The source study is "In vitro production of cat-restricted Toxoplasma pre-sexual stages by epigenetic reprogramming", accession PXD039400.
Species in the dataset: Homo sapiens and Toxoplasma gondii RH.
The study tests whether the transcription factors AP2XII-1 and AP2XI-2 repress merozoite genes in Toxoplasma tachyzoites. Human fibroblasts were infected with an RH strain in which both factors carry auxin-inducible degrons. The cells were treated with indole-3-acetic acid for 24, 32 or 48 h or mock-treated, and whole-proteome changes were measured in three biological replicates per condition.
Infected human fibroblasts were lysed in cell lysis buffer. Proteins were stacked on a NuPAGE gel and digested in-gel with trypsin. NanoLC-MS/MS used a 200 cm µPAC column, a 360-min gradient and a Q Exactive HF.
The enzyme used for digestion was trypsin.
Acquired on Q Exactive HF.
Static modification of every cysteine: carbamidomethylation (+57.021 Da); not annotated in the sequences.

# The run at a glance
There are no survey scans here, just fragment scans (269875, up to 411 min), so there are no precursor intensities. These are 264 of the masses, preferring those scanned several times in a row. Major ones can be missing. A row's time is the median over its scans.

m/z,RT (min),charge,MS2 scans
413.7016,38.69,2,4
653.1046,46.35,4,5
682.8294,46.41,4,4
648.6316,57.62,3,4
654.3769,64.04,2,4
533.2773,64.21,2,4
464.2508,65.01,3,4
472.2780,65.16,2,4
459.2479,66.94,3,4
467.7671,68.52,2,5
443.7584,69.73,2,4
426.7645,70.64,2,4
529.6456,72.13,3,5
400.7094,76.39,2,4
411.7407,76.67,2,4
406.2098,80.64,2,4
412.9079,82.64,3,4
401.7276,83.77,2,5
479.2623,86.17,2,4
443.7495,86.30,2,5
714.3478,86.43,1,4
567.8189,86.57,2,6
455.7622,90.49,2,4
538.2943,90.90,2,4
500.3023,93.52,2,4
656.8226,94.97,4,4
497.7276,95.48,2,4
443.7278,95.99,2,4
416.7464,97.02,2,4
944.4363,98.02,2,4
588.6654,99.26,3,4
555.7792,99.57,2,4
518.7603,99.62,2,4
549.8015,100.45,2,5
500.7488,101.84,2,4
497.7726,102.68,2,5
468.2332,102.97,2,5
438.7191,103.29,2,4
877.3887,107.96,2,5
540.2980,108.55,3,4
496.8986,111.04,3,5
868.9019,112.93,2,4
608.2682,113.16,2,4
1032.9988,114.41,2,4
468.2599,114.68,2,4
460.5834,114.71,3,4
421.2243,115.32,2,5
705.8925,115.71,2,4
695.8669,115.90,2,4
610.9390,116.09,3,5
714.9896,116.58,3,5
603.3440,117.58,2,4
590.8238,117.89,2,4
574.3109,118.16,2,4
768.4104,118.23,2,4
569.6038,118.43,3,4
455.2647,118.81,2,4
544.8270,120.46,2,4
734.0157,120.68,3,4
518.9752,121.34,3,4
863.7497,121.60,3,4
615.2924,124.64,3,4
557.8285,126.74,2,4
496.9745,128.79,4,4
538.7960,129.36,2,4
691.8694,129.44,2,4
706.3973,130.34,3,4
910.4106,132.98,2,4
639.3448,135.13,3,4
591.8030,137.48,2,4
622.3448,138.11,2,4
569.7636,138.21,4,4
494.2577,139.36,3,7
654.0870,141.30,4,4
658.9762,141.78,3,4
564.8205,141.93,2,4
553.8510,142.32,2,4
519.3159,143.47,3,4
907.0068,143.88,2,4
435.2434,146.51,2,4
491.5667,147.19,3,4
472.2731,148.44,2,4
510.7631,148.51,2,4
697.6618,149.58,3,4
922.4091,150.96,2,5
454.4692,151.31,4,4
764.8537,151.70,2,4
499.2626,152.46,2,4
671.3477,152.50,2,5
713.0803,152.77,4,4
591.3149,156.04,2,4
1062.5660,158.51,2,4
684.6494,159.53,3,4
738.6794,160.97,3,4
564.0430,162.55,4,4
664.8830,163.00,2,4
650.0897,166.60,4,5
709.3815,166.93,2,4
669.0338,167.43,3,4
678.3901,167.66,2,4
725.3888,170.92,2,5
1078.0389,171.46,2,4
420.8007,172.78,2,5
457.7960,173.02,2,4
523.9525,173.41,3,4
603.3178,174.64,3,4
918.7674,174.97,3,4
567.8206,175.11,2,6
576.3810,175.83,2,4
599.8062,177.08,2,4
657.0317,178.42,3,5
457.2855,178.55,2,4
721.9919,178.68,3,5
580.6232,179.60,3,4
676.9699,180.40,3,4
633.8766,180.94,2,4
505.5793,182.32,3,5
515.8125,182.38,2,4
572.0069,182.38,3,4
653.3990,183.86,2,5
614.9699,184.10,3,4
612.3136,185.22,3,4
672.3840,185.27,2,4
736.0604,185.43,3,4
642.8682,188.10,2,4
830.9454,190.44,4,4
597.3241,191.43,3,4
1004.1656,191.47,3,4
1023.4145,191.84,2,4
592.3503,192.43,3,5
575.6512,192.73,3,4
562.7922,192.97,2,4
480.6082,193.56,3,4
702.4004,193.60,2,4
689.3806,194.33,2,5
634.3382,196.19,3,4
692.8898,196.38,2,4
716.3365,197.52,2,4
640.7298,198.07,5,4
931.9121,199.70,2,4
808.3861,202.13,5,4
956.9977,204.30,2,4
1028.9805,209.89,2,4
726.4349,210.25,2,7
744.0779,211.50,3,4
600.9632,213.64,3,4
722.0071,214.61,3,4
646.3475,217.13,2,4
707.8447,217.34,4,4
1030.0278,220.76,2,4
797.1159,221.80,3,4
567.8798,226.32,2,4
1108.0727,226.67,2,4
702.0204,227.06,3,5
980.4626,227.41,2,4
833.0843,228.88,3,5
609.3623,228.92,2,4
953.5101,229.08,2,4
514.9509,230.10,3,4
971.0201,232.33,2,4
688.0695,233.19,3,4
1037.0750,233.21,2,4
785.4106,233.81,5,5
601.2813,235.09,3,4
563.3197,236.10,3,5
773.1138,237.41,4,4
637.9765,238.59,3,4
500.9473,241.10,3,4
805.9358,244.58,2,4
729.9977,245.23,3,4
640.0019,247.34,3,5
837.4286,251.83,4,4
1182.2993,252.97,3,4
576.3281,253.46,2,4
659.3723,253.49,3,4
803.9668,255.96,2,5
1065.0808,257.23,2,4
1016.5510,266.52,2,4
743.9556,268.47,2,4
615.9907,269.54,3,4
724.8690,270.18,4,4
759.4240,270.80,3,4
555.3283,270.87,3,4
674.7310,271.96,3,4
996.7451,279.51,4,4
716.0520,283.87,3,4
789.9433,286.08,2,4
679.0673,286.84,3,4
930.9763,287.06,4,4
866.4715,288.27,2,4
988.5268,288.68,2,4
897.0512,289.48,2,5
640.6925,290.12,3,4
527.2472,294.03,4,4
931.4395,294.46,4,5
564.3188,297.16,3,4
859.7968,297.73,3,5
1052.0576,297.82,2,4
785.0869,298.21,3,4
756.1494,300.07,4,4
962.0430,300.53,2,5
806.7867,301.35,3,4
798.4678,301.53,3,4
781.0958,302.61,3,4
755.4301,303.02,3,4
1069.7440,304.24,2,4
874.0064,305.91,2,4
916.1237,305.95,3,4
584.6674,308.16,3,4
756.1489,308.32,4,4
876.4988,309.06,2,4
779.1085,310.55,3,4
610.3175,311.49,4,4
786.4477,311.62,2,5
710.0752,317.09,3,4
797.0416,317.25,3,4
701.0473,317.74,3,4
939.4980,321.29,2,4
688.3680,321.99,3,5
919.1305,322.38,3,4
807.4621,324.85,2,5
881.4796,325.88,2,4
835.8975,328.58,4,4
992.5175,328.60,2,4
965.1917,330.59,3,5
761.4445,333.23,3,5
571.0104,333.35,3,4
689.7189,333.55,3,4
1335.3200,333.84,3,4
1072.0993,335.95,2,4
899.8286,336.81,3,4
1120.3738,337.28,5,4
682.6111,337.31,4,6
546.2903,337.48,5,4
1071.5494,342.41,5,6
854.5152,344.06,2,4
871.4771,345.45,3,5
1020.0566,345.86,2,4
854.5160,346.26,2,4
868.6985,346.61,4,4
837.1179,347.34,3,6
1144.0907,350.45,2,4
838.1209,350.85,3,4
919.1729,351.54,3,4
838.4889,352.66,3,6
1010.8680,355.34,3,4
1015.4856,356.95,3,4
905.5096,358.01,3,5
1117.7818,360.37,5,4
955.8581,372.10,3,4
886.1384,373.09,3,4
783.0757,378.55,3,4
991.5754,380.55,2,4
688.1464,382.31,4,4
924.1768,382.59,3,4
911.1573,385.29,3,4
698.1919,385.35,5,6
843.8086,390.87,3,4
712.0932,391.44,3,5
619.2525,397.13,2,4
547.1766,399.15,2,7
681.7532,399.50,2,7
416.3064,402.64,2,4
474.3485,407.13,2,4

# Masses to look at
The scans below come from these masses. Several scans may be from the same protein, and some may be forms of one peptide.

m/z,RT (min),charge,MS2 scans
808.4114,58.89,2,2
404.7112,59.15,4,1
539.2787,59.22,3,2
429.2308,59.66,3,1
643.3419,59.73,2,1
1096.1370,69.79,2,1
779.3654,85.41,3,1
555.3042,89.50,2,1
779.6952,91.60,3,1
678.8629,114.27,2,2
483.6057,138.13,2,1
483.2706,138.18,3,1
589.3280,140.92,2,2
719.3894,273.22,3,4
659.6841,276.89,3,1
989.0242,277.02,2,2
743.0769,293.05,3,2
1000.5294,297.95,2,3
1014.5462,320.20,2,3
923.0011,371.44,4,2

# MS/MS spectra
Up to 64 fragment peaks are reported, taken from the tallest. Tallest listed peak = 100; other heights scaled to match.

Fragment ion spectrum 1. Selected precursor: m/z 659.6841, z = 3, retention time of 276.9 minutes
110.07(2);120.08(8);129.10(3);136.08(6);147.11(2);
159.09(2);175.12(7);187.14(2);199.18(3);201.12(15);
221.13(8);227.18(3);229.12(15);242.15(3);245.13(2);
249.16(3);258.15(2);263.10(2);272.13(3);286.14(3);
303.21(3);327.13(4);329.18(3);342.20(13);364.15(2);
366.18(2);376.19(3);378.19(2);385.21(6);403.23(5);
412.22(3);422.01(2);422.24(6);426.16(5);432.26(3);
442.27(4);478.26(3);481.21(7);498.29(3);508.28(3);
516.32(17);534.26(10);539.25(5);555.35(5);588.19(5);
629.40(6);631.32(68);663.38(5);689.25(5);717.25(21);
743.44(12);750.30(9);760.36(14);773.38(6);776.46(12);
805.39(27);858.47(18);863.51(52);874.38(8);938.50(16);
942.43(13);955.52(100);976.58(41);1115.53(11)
Peptide matches:
- LDGVLYFDVPDNILVER | confident
Peak annotations: 175.12 -> y1 | 403.23 -> y3 | 516.32 -> y4 | 629.40 -> y5 | 743.44 -> y6 | 858.47 -> y7 | 955.52 -> y8 | 478.26 -> y8++ | 229.12 -> b2 | 286.14 -> b3 | 385.21 -> b4 | 498.29 -> b5 | 938.50 -> y8-NH3 | 201.12 -> a2 | 258.15 -> a3 | 272.13 -> internal DGV | 327.13 -> internal PDN | 426.16 -> internal YFD | 539.25 -> internal LYFD | 120.08 -> imm. F | 136.08 -> imm. Y
Probably co-isolated: DLLLSLQLFQK, 2+, precursor 659.39. Ions: 147.11 -> y1 | 342.20 -> b3 | 422.24 -> y3 | 663.38 -> y5 | 976.58 -> y8

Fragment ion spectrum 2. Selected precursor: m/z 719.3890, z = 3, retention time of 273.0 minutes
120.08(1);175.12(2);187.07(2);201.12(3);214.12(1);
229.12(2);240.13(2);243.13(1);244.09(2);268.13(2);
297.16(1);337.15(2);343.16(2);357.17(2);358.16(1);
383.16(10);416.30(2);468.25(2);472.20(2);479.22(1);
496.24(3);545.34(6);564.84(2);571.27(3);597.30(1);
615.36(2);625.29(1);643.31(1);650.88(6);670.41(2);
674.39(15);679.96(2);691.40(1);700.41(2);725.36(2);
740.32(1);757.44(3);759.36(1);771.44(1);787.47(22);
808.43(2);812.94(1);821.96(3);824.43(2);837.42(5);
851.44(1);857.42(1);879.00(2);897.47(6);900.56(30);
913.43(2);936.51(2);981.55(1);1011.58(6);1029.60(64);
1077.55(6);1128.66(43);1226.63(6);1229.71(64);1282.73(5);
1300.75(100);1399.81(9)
Peptide matches:
- EGVDLENVATVELLEELKR | confident
Peak annotations: 175.12 -> y1 | 416.30 -> y3 | 545.34 -> y4 | 674.39 -> y5 | 787.47 -> y6 | 900.56 -> y7 | 1029.60 -> y8 | 1128.66 -> y9 | 564.84 -> y9++ | 1229.71 -> y10 | 615.36 -> y10++ | 1300.75 -> y11 | 650.88 -> y11++ | 1399.81 -> y12 | 700.41 -> y12++ | 757.44 -> y13++ | 821.96 -> y14++ | 187.07 -> b2 | 691.40 -> y12-H2O++ | 812.94 -> y14-H2O++ | 268.13 -> b3-H2O | 383.16 -> b4-H2O | 496.24 -> b5-H2O | 625.29 -> b6-H2O | 201.12 -> internal TV | 214.12 -> internal NV | 229.12 -> internal DL | 243.13 -> internal LE | 244.09 -> internal EN | 343.16 -> internal ENV | 358.16 -> internal DLE | 472.20 -> internal DLEN

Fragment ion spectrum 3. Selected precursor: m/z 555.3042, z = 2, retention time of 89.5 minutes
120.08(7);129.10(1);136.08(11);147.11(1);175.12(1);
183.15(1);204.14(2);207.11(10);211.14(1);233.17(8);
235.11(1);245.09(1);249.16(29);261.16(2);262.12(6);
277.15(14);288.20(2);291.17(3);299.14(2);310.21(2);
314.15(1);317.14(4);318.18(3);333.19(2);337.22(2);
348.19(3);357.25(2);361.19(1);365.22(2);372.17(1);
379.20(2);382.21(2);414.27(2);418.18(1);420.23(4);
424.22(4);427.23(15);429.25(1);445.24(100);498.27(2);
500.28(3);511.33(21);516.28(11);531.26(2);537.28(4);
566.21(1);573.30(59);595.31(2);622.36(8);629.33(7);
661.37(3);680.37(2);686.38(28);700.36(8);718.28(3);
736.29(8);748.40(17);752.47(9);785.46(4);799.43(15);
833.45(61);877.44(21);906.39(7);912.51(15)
Peptide matches:
- YIFIGAPGSGK | confident
Peak annotations: 147.11 -> y1 | 204.14 -> y2 | 291.17 -> y3 | 348.19 -> y4 | 445.24 -> y5 | 516.28 -> y6 | 573.30 -> y7 | 686.38 -> y8 | 833.45 -> y9 | 277.15 -> b2 | 424.22 -> b3 | 129.10 -> y1-H2O | 427.23 -> y5-H2O | 498.27 -> y6-H2O | 249.16 -> a2 | 233.17 -> internal IF-CO | 261.16 -> internal IF | 299.14 -> internal PGSG | 318.18 -> internal FIG | 120.08 -> imm. F | 136.08 -> imm. Y

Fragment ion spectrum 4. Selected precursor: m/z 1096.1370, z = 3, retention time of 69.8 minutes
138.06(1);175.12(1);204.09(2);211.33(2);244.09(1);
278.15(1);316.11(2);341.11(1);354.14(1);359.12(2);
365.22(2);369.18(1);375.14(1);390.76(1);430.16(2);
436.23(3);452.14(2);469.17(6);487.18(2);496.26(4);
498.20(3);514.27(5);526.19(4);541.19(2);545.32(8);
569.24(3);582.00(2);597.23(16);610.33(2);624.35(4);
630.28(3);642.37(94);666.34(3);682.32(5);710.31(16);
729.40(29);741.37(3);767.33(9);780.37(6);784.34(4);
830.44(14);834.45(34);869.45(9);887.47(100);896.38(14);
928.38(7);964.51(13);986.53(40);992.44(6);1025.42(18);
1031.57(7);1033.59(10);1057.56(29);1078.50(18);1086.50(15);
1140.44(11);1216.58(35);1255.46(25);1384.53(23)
Peptide matches:
- DADSHALGEEDDENDQQNDEAVGTSPPGLMK as its M+2 isotope | probable
Peak annotations: 278.15 -> y2 | 545.32 -> y5 | 642.37 -> y6 | 729.40 -> y7 | 830.44 -> y8 | 887.47 -> y9 | 986.53 -> y10 | 1057.56 -> y11 | 526.19 -> b5 | 597.23 -> b6 | 710.31 -> b7 | 767.33 -> b8 | 896.38 -> b9 | 1025.42 -> b10 | 1140.44 -> b11 | 1255.46 -> b12 | 1384.53 -> b13 | 869.45 -> y9-H2O | 498.20 -> a5 | 569.24 -> a6 | 244.09 -> internal EN | 316.11 -> internal GEE | 341.11 -> internal DEN-H2O | 359.12 -> internal DEN | 365.22 -> internal PPGL | 430.16 -> internal NDEA | 487.18 -> internal ENDQ

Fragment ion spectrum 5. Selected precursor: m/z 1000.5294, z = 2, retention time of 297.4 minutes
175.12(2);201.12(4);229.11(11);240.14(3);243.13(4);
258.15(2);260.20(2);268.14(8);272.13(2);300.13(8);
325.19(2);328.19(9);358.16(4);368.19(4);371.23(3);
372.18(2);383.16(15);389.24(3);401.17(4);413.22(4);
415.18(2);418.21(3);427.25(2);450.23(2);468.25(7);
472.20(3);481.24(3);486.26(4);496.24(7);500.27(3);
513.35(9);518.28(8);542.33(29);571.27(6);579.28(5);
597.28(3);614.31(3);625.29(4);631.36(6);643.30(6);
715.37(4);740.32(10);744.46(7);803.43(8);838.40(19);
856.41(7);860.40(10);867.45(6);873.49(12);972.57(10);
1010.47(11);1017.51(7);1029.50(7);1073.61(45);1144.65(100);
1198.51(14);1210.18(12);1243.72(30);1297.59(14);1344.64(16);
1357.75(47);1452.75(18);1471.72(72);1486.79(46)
Relative to scan 2, the neutral mass is about 156.10 Da lighter. Moved by the same mass: scan 2's y3 to 260.20 (y2 here), y4 to 389.24 (y3 here), y5 to 518.28 (y4 here), y6 to 631.36 (y5 here), y7 to 744.46 (y6 here).
Peptide matches:
- EGVDLENVATVELLEELK | confident
Peak annotations: 260.20 -> y2 | 389.24 -> y3 | 518.28 -> y4 | 631.36 -> y5 | 744.46 -> y6 | 873.49 -> y7 | 972.57 -> y8 | 1073.61 -> y9 | 1144.65 -> y10 | 1243.72 -> y11 | 1357.75 -> y12 | 1486.79 -> y13 | 401.17 -> b4 | 643.30 -> b6 | 856.41 -> b8 | 371.23 -> y3-H2O | 500.27 -> y4-H2O | 383.16 -> b4-H2O | 496.24 -> b5-H2O | 625.29 -> b6-H2O | 740.32 -> b7-NH3 | 838.40 -> b8-H2O | 1010.47 -> b10-H2O | 258.15 -> a3 | 201.12 -> internal TV | 243.13 -> internal LE | 272.13 -> internal GVD | 328.19 -> internal VDL | 358.16 -> internal DLE | 372.18 -> internal LEE | 472.20 -> internal DLEN

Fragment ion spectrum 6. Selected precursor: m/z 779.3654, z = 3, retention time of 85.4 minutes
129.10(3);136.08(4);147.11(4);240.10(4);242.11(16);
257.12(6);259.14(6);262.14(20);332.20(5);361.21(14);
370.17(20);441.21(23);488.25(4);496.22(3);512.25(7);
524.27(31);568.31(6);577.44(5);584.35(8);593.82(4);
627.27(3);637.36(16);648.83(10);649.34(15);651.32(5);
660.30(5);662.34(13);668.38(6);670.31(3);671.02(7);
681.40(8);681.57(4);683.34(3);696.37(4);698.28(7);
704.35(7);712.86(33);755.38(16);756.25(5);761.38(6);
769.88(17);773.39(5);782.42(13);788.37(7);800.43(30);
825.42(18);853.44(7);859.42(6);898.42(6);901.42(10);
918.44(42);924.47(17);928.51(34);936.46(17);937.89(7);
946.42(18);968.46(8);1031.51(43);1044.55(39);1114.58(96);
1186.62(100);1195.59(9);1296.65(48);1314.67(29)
Peptide matches:
- AFLLPSSTNGSGEESAHYSPER | probable
Peak annotations: 488.25 -> y4 | 651.32 -> y5 | 788.37 -> y6 | 859.42 -> y7 | 946.42 -> y8 | 332.20 -> b3 | 937.89 -> y18-NH3++ | 136.08 -> imm. Y

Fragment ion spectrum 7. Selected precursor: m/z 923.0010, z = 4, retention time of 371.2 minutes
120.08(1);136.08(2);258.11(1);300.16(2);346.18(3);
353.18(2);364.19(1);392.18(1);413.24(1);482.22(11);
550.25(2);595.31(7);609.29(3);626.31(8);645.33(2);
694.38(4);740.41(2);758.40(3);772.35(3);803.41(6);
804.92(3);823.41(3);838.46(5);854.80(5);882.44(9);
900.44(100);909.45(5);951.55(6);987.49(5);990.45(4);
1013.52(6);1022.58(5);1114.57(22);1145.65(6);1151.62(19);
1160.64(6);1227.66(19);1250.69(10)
Peptide matches:
- ISYIDAILGLEDKPIEVIDGVAHITIPPGTQSGEK | possible
Peak annotations: 900.44 -> y9 | 1013.52 -> y10 | 1114.57 -> y11 | 1227.66 -> y12 | 364.19 -> b3 | 882.44 -> y9-H2O | 346.18 -> b3-H2O | 645.33 -> b6-H2O | 758.40 -> b7-H2O | 300.16 -> internal IDA | 353.18 -> internal PPGT | 392.18 -> internal YID | 413.24 -> internal IDAI | 136.08 -> imm. Y

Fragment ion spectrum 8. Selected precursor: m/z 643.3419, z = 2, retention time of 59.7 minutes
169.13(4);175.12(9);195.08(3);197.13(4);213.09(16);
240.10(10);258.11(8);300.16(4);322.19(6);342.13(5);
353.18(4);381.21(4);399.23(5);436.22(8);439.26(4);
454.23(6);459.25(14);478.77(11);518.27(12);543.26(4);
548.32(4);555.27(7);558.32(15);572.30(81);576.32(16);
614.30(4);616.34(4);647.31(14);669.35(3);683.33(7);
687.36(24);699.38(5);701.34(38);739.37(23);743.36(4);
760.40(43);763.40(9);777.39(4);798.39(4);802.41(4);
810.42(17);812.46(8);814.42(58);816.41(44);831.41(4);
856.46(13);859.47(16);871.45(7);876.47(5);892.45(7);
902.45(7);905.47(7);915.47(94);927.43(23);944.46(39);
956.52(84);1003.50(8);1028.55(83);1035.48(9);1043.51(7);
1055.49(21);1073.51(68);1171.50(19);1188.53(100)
Peptide matches:
- ETVPVIEHYAK | confident
Peak annotations: 381.21 -> y3 | 518.27 -> y4 | 647.31 -> y5 | 760.40 -> y6 | 859.47 -> y7 | 956.52 -> y8 | 478.77 -> y8++ | 905.47 -> b8 | 743.36 -> y6-NH3 | 213.09 -> b2-H2O

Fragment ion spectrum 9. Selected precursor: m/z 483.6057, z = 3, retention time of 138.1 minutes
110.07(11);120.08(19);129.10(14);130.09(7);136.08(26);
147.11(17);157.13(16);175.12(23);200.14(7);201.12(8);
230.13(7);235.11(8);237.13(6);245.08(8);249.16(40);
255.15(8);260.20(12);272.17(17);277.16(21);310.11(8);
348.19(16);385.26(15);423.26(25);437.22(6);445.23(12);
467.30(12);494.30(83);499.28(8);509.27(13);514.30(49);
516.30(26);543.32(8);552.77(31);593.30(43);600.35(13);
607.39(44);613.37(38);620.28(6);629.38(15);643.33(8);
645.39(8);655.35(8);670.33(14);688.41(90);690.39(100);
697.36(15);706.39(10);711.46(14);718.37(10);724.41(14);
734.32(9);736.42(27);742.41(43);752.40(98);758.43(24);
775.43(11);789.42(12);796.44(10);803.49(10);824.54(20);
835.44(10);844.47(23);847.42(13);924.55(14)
Peptide matches:
- GDHIAVIEVELPR as its M+1 isotope | confident
Peak annotations: 175.12 -> y1 | 272.17 -> y2 | 385.26 -> y3 | 514.30 -> y4 | 613.37 -> y5 | 742.41 -> y6 | 310.11 -> b3 | 593.30 -> b6 | 706.39 -> b7 | 835.44 -> b8 | 255.15 -> y2-NH3 | 724.41 -> y6-H2O | 437.22 -> internal DHIA | 110.07 -> imm. H

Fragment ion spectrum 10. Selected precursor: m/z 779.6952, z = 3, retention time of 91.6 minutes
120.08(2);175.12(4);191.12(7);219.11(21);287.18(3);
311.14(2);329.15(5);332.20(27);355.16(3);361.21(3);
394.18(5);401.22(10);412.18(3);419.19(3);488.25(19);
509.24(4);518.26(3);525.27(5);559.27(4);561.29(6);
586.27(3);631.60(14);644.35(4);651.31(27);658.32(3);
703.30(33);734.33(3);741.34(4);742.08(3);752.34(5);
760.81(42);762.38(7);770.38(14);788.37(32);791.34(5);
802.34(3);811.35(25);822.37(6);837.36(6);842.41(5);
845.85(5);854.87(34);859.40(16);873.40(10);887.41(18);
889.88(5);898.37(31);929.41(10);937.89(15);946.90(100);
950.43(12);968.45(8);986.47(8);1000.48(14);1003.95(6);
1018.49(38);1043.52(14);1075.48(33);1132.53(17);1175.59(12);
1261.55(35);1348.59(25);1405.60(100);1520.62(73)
Relative to scan 6, the neutral mass is about 0.99 Da heavier. The peaks in common include that scan's b3, y4, y5, y6 and y7.
Peptide matches:
- AFLLPSSTN[Deamidated]GSGEESAHYSPER | confident
Peak annotations: 175.12 -> y1 | 401.22 -> y3 | 488.25 -> y4 | 651.31 -> y5 | 788.37 -> y6 | 859.40 -> y7 | 1075.48 -> y9 | 1261.55 -> y11 | 1348.59 -> y12 | 1405.60 -> y13 | 703.30 -> y13++ | 1520.62 -> y14 | 760.81 -> y14++ | 811.35 -> y15++ | 854.87 -> y16++ | 898.37 -> y17++ | 946.90 -> y18++ | 219.11 -> b2 | 332.20 -> b3 | 929.41 -> y8-NH3 | 802.34 -> y15-H2O++ | 845.85 -> y16-H2O++ | 937.89 -> y18-H2O++ | 191.12 -> a2 | 120.08 -> imm. F

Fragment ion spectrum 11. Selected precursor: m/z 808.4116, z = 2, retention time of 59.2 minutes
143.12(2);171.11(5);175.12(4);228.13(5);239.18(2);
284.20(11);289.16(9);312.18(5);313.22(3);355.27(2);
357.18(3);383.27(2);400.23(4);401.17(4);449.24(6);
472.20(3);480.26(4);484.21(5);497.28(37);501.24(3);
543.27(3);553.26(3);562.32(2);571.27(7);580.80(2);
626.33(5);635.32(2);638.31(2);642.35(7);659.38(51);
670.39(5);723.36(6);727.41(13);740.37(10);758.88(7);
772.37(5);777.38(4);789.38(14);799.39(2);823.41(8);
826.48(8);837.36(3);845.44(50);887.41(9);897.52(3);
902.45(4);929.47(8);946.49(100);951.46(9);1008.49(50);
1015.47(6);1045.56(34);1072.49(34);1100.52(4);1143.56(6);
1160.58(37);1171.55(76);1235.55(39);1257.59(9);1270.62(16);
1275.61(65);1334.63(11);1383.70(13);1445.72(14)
Peptide matches:
- VAGLDDVTGEPLHHR | confident
Peak annotations: 175.12 -> y1 | 312.18 -> y2 | 449.24 -> y3 | 562.32 -> y4 | 659.38 -> y5 | 845.44 -> y7 | 946.49 -> y8 | 1045.56 -> y9 | 1160.58 -> y10 | 580.80 -> y10++ | 1275.61 -> y11 | 638.31 -> y11++ | 1445.72 -> y13 | 723.36 -> y13++ | 758.88 -> y14++ | 171.11 -> b2 | 228.13 -> b3 | 571.27 -> b6 | 642.35 -> y5-NH3 | 1143.56 -> y10-NH3 | 553.26 -> b6-H2O | 143.12 -> a2 | 357.18 -> internal AGLD | 401.17 -> internal GLDD
Probably co-isolated: VALVYGQM[Oxidation]NEPPGAR, 2+, precursor 809.41. Ions: 284.20 -> b3 | 383.27 -> b4 | 400.23 -> y4 | 497.28 -> y5 | 626.33 -> y6 | 740.37 -> y7 | 887.41 -> y8 | 1015.47 -> y9 | 1072.49 -> y10 | 1235.55 -> y11 | 1334.63 -> y12

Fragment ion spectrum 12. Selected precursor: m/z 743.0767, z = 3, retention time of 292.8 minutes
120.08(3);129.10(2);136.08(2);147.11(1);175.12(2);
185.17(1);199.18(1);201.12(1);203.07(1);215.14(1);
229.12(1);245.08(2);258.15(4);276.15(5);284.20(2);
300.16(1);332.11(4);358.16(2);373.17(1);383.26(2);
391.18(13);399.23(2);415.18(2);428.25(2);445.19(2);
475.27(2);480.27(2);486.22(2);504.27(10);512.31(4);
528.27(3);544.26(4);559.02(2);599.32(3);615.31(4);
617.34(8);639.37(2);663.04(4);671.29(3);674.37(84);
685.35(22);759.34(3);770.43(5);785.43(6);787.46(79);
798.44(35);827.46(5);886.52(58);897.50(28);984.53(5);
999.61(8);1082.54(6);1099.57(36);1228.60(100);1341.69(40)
Peptide matches:
- AKLDAGELVSDEIVLGLIDEK | confident
Peak annotations: 147.11 -> y1 | 276.15 -> y2 | 391.18 -> y3 | 504.27 -> y4 | 617.34 -> y5 | 674.37 -> y6 | 787.46 -> y7 | 886.52 -> y8 | 999.61 -> y9 | 428.25 -> b4 | 685.35 -> b7 | 798.44 -> b8 | 897.50 -> b9 | 984.53 -> b10 | 1099.57 -> b11 | 1228.60 -> b12 | 1341.69 -> b13 | 129.10 -> y1-H2O | 258.15 -> y2-H2O | 373.17 -> y3-H2O | 770.43 -> y7-NH3 | 1082.54 -> b11-NH3 | 201.12 -> internal LD-CO | 203.07 -> internal SD | 229.12 -> internal LD | 245.08 -> internal DE | 284.20 -> internal LGL | 300.16 -> internal LDA | 332.11 -> internal SDE | 358.16 -> internal DEI | 383.26 -> internal IVLG | 445.19 -> internal SDEI

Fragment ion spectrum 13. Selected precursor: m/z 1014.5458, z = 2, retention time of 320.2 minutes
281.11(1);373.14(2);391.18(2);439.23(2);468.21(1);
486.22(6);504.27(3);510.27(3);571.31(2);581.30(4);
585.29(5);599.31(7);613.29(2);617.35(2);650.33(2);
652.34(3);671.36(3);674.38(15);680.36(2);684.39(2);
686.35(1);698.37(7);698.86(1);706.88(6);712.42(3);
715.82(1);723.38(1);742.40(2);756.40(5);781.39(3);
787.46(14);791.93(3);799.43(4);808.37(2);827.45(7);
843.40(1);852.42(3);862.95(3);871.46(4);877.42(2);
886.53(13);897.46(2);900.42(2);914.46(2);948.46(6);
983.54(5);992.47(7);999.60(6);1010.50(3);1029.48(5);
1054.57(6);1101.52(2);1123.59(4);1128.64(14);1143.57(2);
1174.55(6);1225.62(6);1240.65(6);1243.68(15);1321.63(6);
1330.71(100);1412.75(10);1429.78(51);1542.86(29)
Relative to scan 12, the neutral mass is about 199.13 Da lighter. The peaks in common include scan 12's y3, y4, y5, y6, y7, y8 and y9. Moved by the same mass: scan 12's b7 to 486.22 (b5 here), b8 to 599.31 (b6 here), b9 to 698.37 (b7 here), b12 to 1029.48 (b10 here).
Peptide matches:
- LDAGELVSDEIVLGLIDEK | confident
Peak annotations: 391.18 -> y3 | 504.27 -> y4 | 617.35 -> y5 | 674.38 -> y6 | 787.46 -> y7 | 886.53 -> y8 | 999.60 -> y9 | 1128.64 -> y10 | 1243.68 -> y11 | 1330.71 -> y12 | 1429.78 -> y13 | 1542.86 -> y14 | 486.22 -> b5 | 599.31 -> b6 | 698.37 -> b7 | 1029.48 -> b10 | 1412.75 -> y13-NH3 | 706.88 -> y13-NH3++ | 827.45 -> y15-H2O++ | 468.21 -> b5-H2O | 581.30 -> b6-H2O | 680.36 -> b7-H2O | 571.31 -> a6 | 373.14 -> internal DAGE

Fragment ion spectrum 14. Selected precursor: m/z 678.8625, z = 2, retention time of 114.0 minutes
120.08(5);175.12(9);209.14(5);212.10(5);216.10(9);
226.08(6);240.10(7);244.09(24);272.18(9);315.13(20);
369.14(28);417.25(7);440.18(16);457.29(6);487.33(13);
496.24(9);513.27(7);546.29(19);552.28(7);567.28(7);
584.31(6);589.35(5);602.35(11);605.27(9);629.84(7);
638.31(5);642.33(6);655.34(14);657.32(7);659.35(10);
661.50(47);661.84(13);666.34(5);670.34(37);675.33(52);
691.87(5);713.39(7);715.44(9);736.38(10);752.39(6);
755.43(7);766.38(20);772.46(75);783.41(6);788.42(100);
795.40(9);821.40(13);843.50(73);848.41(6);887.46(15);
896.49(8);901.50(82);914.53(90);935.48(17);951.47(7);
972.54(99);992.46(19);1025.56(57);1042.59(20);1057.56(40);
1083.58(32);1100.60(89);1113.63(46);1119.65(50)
Peptide matches:
- NEAQAAGLDNLLK | confident
Peak annotations: 487.33 -> y4 | 602.35 -> y5 | 715.44 -> y6 | 772.46 -> y7 | 843.50 -> y8 | 914.53 -> y9 | 1042.59 -> y10 | 1113.63 -> y11 | 244.09 -> b2 | 315.13 -> b3 | 755.43 -> y7-NH3 | 1025.56 -> y10-NH3 | 226.08 -> b2-H2O | 216.10 -> a2 | 670.34 -> prec-NH3++
Probably co-isolated: QEQALLEEIER, 2+, precursor 679.35. Ions: 175.12 -> y1 | 417.25 -> y3 | 546.29 -> y4 | 675.33 -> y5 | 788.42 -> y6 | 901.50 -> y7 | 972.54 -> y8 | 1100.60 -> y9

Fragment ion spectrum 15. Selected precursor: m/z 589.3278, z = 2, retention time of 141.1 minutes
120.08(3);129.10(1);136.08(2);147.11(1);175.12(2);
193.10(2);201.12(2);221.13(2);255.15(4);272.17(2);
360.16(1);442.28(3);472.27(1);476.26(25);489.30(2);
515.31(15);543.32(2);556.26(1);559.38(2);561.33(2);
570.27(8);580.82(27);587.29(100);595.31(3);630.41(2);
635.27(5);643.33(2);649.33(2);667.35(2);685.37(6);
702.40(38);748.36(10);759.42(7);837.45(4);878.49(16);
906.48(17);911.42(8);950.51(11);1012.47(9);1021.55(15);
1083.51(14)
Peptide matches:
- RGFILDGFPR | confident
Peak annotations: 175.12 -> y1 | 272.17 -> y2 | 476.26 -> y4 | 1021.55 -> y9 | 702.40 -> b6 | 759.42 -> b7 | 906.48 -> b8 | 255.15 -> y2-NH3 | 685.37 -> b6-NH3 | 878.49 -> a8 | 580.82 -> prec-NH3++ | 120.08 -> imm. F

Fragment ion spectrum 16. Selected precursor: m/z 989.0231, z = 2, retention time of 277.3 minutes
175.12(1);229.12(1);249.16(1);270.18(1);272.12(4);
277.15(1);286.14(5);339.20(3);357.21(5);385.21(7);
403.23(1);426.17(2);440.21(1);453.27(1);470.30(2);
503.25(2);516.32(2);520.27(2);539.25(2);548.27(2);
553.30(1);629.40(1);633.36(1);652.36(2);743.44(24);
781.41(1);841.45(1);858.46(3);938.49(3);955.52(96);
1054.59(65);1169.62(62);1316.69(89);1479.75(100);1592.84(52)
Same neutral mass as scan 1, at another charge and at about the same time. Shared peaks include that scan's b4, y1, y3, y4, y5, y6, y7 and y8.
Peptide matches:
- LDGVLYFDVPDNILVER | confident
Peak annotations: 175.12 -> y1 | 403.23 -> y3 | 516.32 -> y4 | 629.40 -> y5 | 743.44 -> y6 | 858.46 -> y7 | 955.52 -> y8 | 1054.59 -> y9 | 1169.62 -> y10 | 1316.69 -> y11 | 1479.75 -> y12 | 1592.84 -> y13 | 229.12 -> b2 | 286.14 -> b3 | 385.21 -> b4 | 938.49 -> y8-NH3 | 357.21 -> a4 | 249.16 -> internal LY-CO | 270.18 -> internal GVL | 272.12 -> internal DGV | 277.15 -> internal LY | 426.17 -> internal YFD | 440.21 -> internal PDNI | 539.25 -> internal LYFD | 553.30 -> internal PDNIL

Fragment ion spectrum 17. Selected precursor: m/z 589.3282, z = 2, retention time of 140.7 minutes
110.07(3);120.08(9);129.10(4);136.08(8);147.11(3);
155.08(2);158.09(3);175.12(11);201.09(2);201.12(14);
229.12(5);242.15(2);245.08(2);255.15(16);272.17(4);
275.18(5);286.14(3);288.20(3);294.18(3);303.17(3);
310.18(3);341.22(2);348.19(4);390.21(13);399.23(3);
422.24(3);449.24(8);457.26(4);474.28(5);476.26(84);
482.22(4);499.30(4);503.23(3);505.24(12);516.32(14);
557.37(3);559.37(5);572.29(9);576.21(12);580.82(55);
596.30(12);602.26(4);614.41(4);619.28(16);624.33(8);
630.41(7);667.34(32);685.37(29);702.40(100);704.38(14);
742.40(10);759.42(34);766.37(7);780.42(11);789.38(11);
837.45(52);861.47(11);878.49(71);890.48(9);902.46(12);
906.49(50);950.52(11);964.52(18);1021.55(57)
The same precursor as scan 15 and at about the same time. Recurring here: scan 15's b6, b7, b8, y1, y2, y4 and y9.
Peptide matches:
- RGFILDGFPR | confident
Peak annotations: 175.12 -> y1 | 272.17 -> y2 | 476.26 -> y4 | 704.38 -> y6 | 964.52 -> y8 | 1021.55 -> y9 | 474.28 -> b4 | 294.18 -> b5++ | 702.40 -> b6 | 759.42 -> b7 | 906.49 -> b8 | 158.09 -> y1-NH3 | 255.15 -> y2-NH3 | 457.26 -> b4-NH3 | 685.37 -> b6-NH3 | 742.40 -> b7-NH3 | 878.49 -> a8 | 580.82 -> prec-NH3++ | 201.12 -> internal LD-CO | 229.12 -> internal LD | 286.14 -> internal LDG | 399.23 -> internal ILDG | 120.08 -> imm. F

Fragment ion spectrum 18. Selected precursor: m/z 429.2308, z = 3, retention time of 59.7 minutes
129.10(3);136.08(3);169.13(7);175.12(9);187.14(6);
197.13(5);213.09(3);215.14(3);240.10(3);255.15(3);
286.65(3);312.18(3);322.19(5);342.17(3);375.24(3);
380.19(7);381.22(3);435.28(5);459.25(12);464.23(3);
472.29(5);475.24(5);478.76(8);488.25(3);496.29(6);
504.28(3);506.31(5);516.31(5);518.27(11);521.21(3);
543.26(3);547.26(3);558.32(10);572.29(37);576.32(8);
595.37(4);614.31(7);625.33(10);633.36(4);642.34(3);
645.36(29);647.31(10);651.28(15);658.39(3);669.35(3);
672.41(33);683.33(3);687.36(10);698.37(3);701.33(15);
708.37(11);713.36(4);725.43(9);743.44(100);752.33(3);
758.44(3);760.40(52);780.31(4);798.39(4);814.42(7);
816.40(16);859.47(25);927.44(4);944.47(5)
The same neutral mass as scan 8, in a different charge state and at about the same time. Recurring here: that scan's y3, y4, y5, y6, y7 and y8++.
Peptide matches:
- ETVPVIEHYAK | confident
Peak annotations: 381.22 -> y3 | 518.27 -> y4 | 647.31 -> y5 | 760.40 -> y6 | 859.47 -> y7 | 478.76 -> y8++ | 129.10 -> y1-H2O | 213.09 -> b2-H2O | 136.08 -> imm. Y
Probably co-isolated: EQLTLEPYHR, 3+, precursor 429.22. Ions: 175.12 -> y1 | 475.24 -> y3 | 572.29 -> y4 | 701.33 -> y5 | 814.42 -> y6

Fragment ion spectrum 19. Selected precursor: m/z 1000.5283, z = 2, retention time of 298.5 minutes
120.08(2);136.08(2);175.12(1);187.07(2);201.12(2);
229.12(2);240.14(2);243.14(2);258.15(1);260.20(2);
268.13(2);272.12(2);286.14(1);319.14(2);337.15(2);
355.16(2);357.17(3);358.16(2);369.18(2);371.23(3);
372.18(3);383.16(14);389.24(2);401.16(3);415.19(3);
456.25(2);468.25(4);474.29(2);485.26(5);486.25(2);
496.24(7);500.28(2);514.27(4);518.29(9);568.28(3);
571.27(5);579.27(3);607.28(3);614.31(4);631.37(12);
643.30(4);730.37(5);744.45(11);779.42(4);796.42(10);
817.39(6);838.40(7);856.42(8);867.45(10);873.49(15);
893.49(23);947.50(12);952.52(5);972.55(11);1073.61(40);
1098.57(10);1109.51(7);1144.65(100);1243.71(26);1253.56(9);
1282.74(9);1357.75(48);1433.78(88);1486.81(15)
The same precursor as scan 5. The peaks in common include scan 5's y6, y7, y8, y9, y10, y11, y12 and y13.
Peptide matches:
- EGVDLENVATVELLEELK | confident
Peak annotations: 260.20 -> y2 | 389.24 -> y3 | 518.29 -> y4 | 631.37 -> y5 | 744.45 -> y6 | 873.49 -> y7 | 972.55 -> y8 | 1073.61 -> y9 | 1144.65 -> y10 | 1243.71 -> y11 | 1357.75 -> y12 | 1486.81 -> y13 | 187.07 -> b2 | 286.14 -> b3 | 401.16 -> b4 | 643.30 -> b6 | 856.42 -> b8 | 371.23 -> y3-H2O | 500.28 -> y4-H2O | 268.13 -> b3-H2O | 383.16 -> b4-H2O | 496.24 -> b5-H2O | 838.40 -> b8-H2O | 258.15 -> a3 | 201.12 -> internal TV | 229.12 -> internal DL | 243.14 -> internal LE | 272.12 -> internal GVD | 372.18 -> internal LEE | 456.25 -> internal LENV | 485.26 -> internal ELLE

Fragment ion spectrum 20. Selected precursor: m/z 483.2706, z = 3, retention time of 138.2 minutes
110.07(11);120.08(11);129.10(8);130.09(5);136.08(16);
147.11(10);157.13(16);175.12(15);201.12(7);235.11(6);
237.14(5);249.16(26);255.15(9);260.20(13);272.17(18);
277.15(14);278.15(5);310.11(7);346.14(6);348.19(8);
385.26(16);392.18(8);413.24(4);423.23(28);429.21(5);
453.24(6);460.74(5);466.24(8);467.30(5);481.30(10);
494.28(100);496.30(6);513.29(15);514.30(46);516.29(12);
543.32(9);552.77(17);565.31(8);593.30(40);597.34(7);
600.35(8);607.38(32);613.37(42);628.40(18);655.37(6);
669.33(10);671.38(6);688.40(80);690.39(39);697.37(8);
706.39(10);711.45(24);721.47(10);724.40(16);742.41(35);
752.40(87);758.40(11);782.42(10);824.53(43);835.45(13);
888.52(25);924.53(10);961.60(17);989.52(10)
Peptide matches:
- GDHIAVIEVELPR | confident
Peak annotations: 175.12 -> y1 | 272.17 -> y2 | 385.26 -> y3 | 514.30 -> y4 | 613.37 -> y5 | 742.41 -> y6 | 513.29 -> y9++ | 310.11 -> b3 | 593.30 -> b6 | 706.39 -> b7 | 835.45 -> b8 | 255.15 -> y2-NH3 | 496.30 -> y4-H2O | 724.40 -> y6-H2O | 565.31 -> a6 | 110.07 -> imm. H

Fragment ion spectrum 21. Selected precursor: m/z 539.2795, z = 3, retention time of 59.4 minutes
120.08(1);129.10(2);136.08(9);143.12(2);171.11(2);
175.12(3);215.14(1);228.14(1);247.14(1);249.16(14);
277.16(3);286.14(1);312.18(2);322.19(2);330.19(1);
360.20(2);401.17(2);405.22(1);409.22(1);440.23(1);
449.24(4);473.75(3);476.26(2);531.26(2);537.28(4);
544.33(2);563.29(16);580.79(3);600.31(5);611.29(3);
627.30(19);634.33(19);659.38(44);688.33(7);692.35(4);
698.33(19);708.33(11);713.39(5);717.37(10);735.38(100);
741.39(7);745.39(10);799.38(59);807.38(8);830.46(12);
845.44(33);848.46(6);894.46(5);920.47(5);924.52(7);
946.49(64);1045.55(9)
The same neutral mass as scan 11, in a different charge state and at about the same time. Recurring here: scan 11's y1, y2, y3, y5, y7, y8, y9 and y10++.
Peptide matches:
- VAGLDDVTGEPLHHR | confident
Peak annotations: 175.12 -> y1 | 312.18 -> y2 | 449.24 -> y3 | 659.38 -> y5 | 330.19 -> y5++ | 845.44 -> y7 | 946.49 -> y8 | 473.75 -> y8++ | 1045.55 -> y9 | 580.79 -> y10++ | 171.11 -> b2 | 228.14 -> b3 | 143.12 -> a2 | 286.14 -> internal GLD | 401.17 -> internal GLDD

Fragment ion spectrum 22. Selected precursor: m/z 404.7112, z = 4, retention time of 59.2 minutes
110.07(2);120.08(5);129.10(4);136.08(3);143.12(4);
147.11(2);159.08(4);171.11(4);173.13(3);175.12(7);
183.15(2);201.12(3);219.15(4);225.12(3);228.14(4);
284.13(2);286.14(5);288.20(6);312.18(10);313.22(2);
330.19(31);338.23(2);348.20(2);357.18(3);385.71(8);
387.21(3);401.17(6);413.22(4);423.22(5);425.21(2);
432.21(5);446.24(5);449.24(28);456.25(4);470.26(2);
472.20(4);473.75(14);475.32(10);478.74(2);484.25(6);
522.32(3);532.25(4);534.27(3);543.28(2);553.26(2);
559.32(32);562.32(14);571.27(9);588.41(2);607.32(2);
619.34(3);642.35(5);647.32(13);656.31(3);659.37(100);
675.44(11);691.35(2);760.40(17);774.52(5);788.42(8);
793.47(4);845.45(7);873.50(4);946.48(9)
The same neutral mass as scan 21, in a different charge state and at about the same time. Recurring here: scan 21's y1, y2, y3, y5, y5++, y7, y8 and y8++.
Peptide matches:
- VAGLDDVTGEPLHHR | confident
Peak annotations: 175.12 -> y1 | 312.18 -> y2 | 449.24 -> y3 | 225.12 -> y3++ | 562.32 -> y4 | 659.37 -> y5 | 330.19 -> y5++ | 788.42 -> y6 | 845.45 -> y7 | 423.22 -> y7++ | 946.48 -> y8 | 473.75 -> y8++ | 171.11 -> b2 | 228.14 -> b3 | 456.25 -> b5 | 571.27 -> b6 | 432.21 -> y3-NH3 | 642.35 -> y5-NH3 | 385.71 -> y6-H2O++ | 553.26 -> b6-H2O | 143.12 -> a2 | 543.28 -> a6 | 159.08 -> internal TG | 173.13 -> internal VT-CO | 201.12 -> internal VT | 284.13 -> internal GEP | 286.14 -> internal GLD | 348.20 -> internal PLH | 357.18 -> internal AGLD | 401.17 -> internal GLDD | 110.07 -> imm. H

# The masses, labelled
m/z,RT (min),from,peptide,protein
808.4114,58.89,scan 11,VAGLDDVTGEPLHHR,"Adenylate kinase, putative (B9PM93)"
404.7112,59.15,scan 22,VAGLDDVTGEPLHHR,"Adenylate kinase, putative (B9PM93)"
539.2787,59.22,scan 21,VAGLDDVTGEPLHHR,"Adenylate kinase, putative (B9PM93)"
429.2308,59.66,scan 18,ETVPVIEHYAK,"Adenylate kinase, putative (B9PM93)"
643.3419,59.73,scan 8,ETVPVIEHYAK,"Adenylate kinase, putative (B9PM93)"
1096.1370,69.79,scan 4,DADSHALGEEDDENDQQNDEAVGTSPPGLMK as its M+2 isotope,DnaJ C terminal region domain-containing protein (A0A125YU96)
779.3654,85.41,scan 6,AFLLPSSTNGSGEESAHYSPER,DnaJ C terminal region domain-containing protein (A0A125YU96)
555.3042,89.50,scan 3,YIFIGAPGSGK,"Adenylate kinase, putative (B9PM93)"
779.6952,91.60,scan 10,AFLLPSSTN[Deamidated]GSGEESAHYSPER,DnaJ C terminal region domain-containing protein (A0A125YU96)
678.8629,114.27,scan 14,NEAQAAGLDNLLK,"Adenylate kinase, putative (B9PM93)"
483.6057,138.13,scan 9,GDHIAVIEVELPR as its M+1 isotope,DnaJ C terminal region domain-containing protein (A0A125YU96)
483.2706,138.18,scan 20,GDHIAVIEVELPR,DnaJ C terminal region domain-containing protein (A0A125YU96)
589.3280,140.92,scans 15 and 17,RGFILDGFPR,"Adenylate kinase, putative (B9PM93)"
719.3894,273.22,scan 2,EGVDLENVATVELLEELKR,"Adenylate kinase, putative (B9PM93)"
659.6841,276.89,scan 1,LDGVLYFDVPDNILVER,"Adenylate kinase, putative (B9PM93)"
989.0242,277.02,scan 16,LDGVLYFDVPDNILVER,"Adenylate kinase, putative (B9PM93)"
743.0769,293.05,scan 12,AKLDAGELVSDEIVLGLIDEK,"Adenylate kinase, putative (B9PM93)"
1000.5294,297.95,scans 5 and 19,EGVDLENVATVELLEELK,"Adenylate kinase, putative (B9PM93)"
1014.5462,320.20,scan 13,LDAGELVSDEIVLGLIDEK,"Adenylate kinase, putative (B9PM93)"
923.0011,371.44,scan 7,ISYIDAILGLEDKPIEVIDGVAHITIPPGTQSGEK (uncertain),"DnaJ C terminal region domain-containing protein (A0A125YU96), if the peptide is right"

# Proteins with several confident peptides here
- Scans 1, 2, 3, 5, 8, 11, 12, 13, 14, 15, 16, 17, 18, 19, 21 and 22: 10 peptides of Adenylate kinase, putative (BN1205_065740, B9PM93, Toxoplasma gondii). These scans cover residues 9-27, 39-49, 87-107, 115-137, 143-159, 182-196 and 214-224 of its 257 residues.
- Scans 4, 6, 9, 10 and 20: 3 peptides of DnaJ C terminal region domain-containing protein (BN1205_056910, A0A125YU96, Toxoplasma gondii). These scans cover residues 380-401, 406-436 and 681-693 of its 712 residues. Scan 7 may belong here too.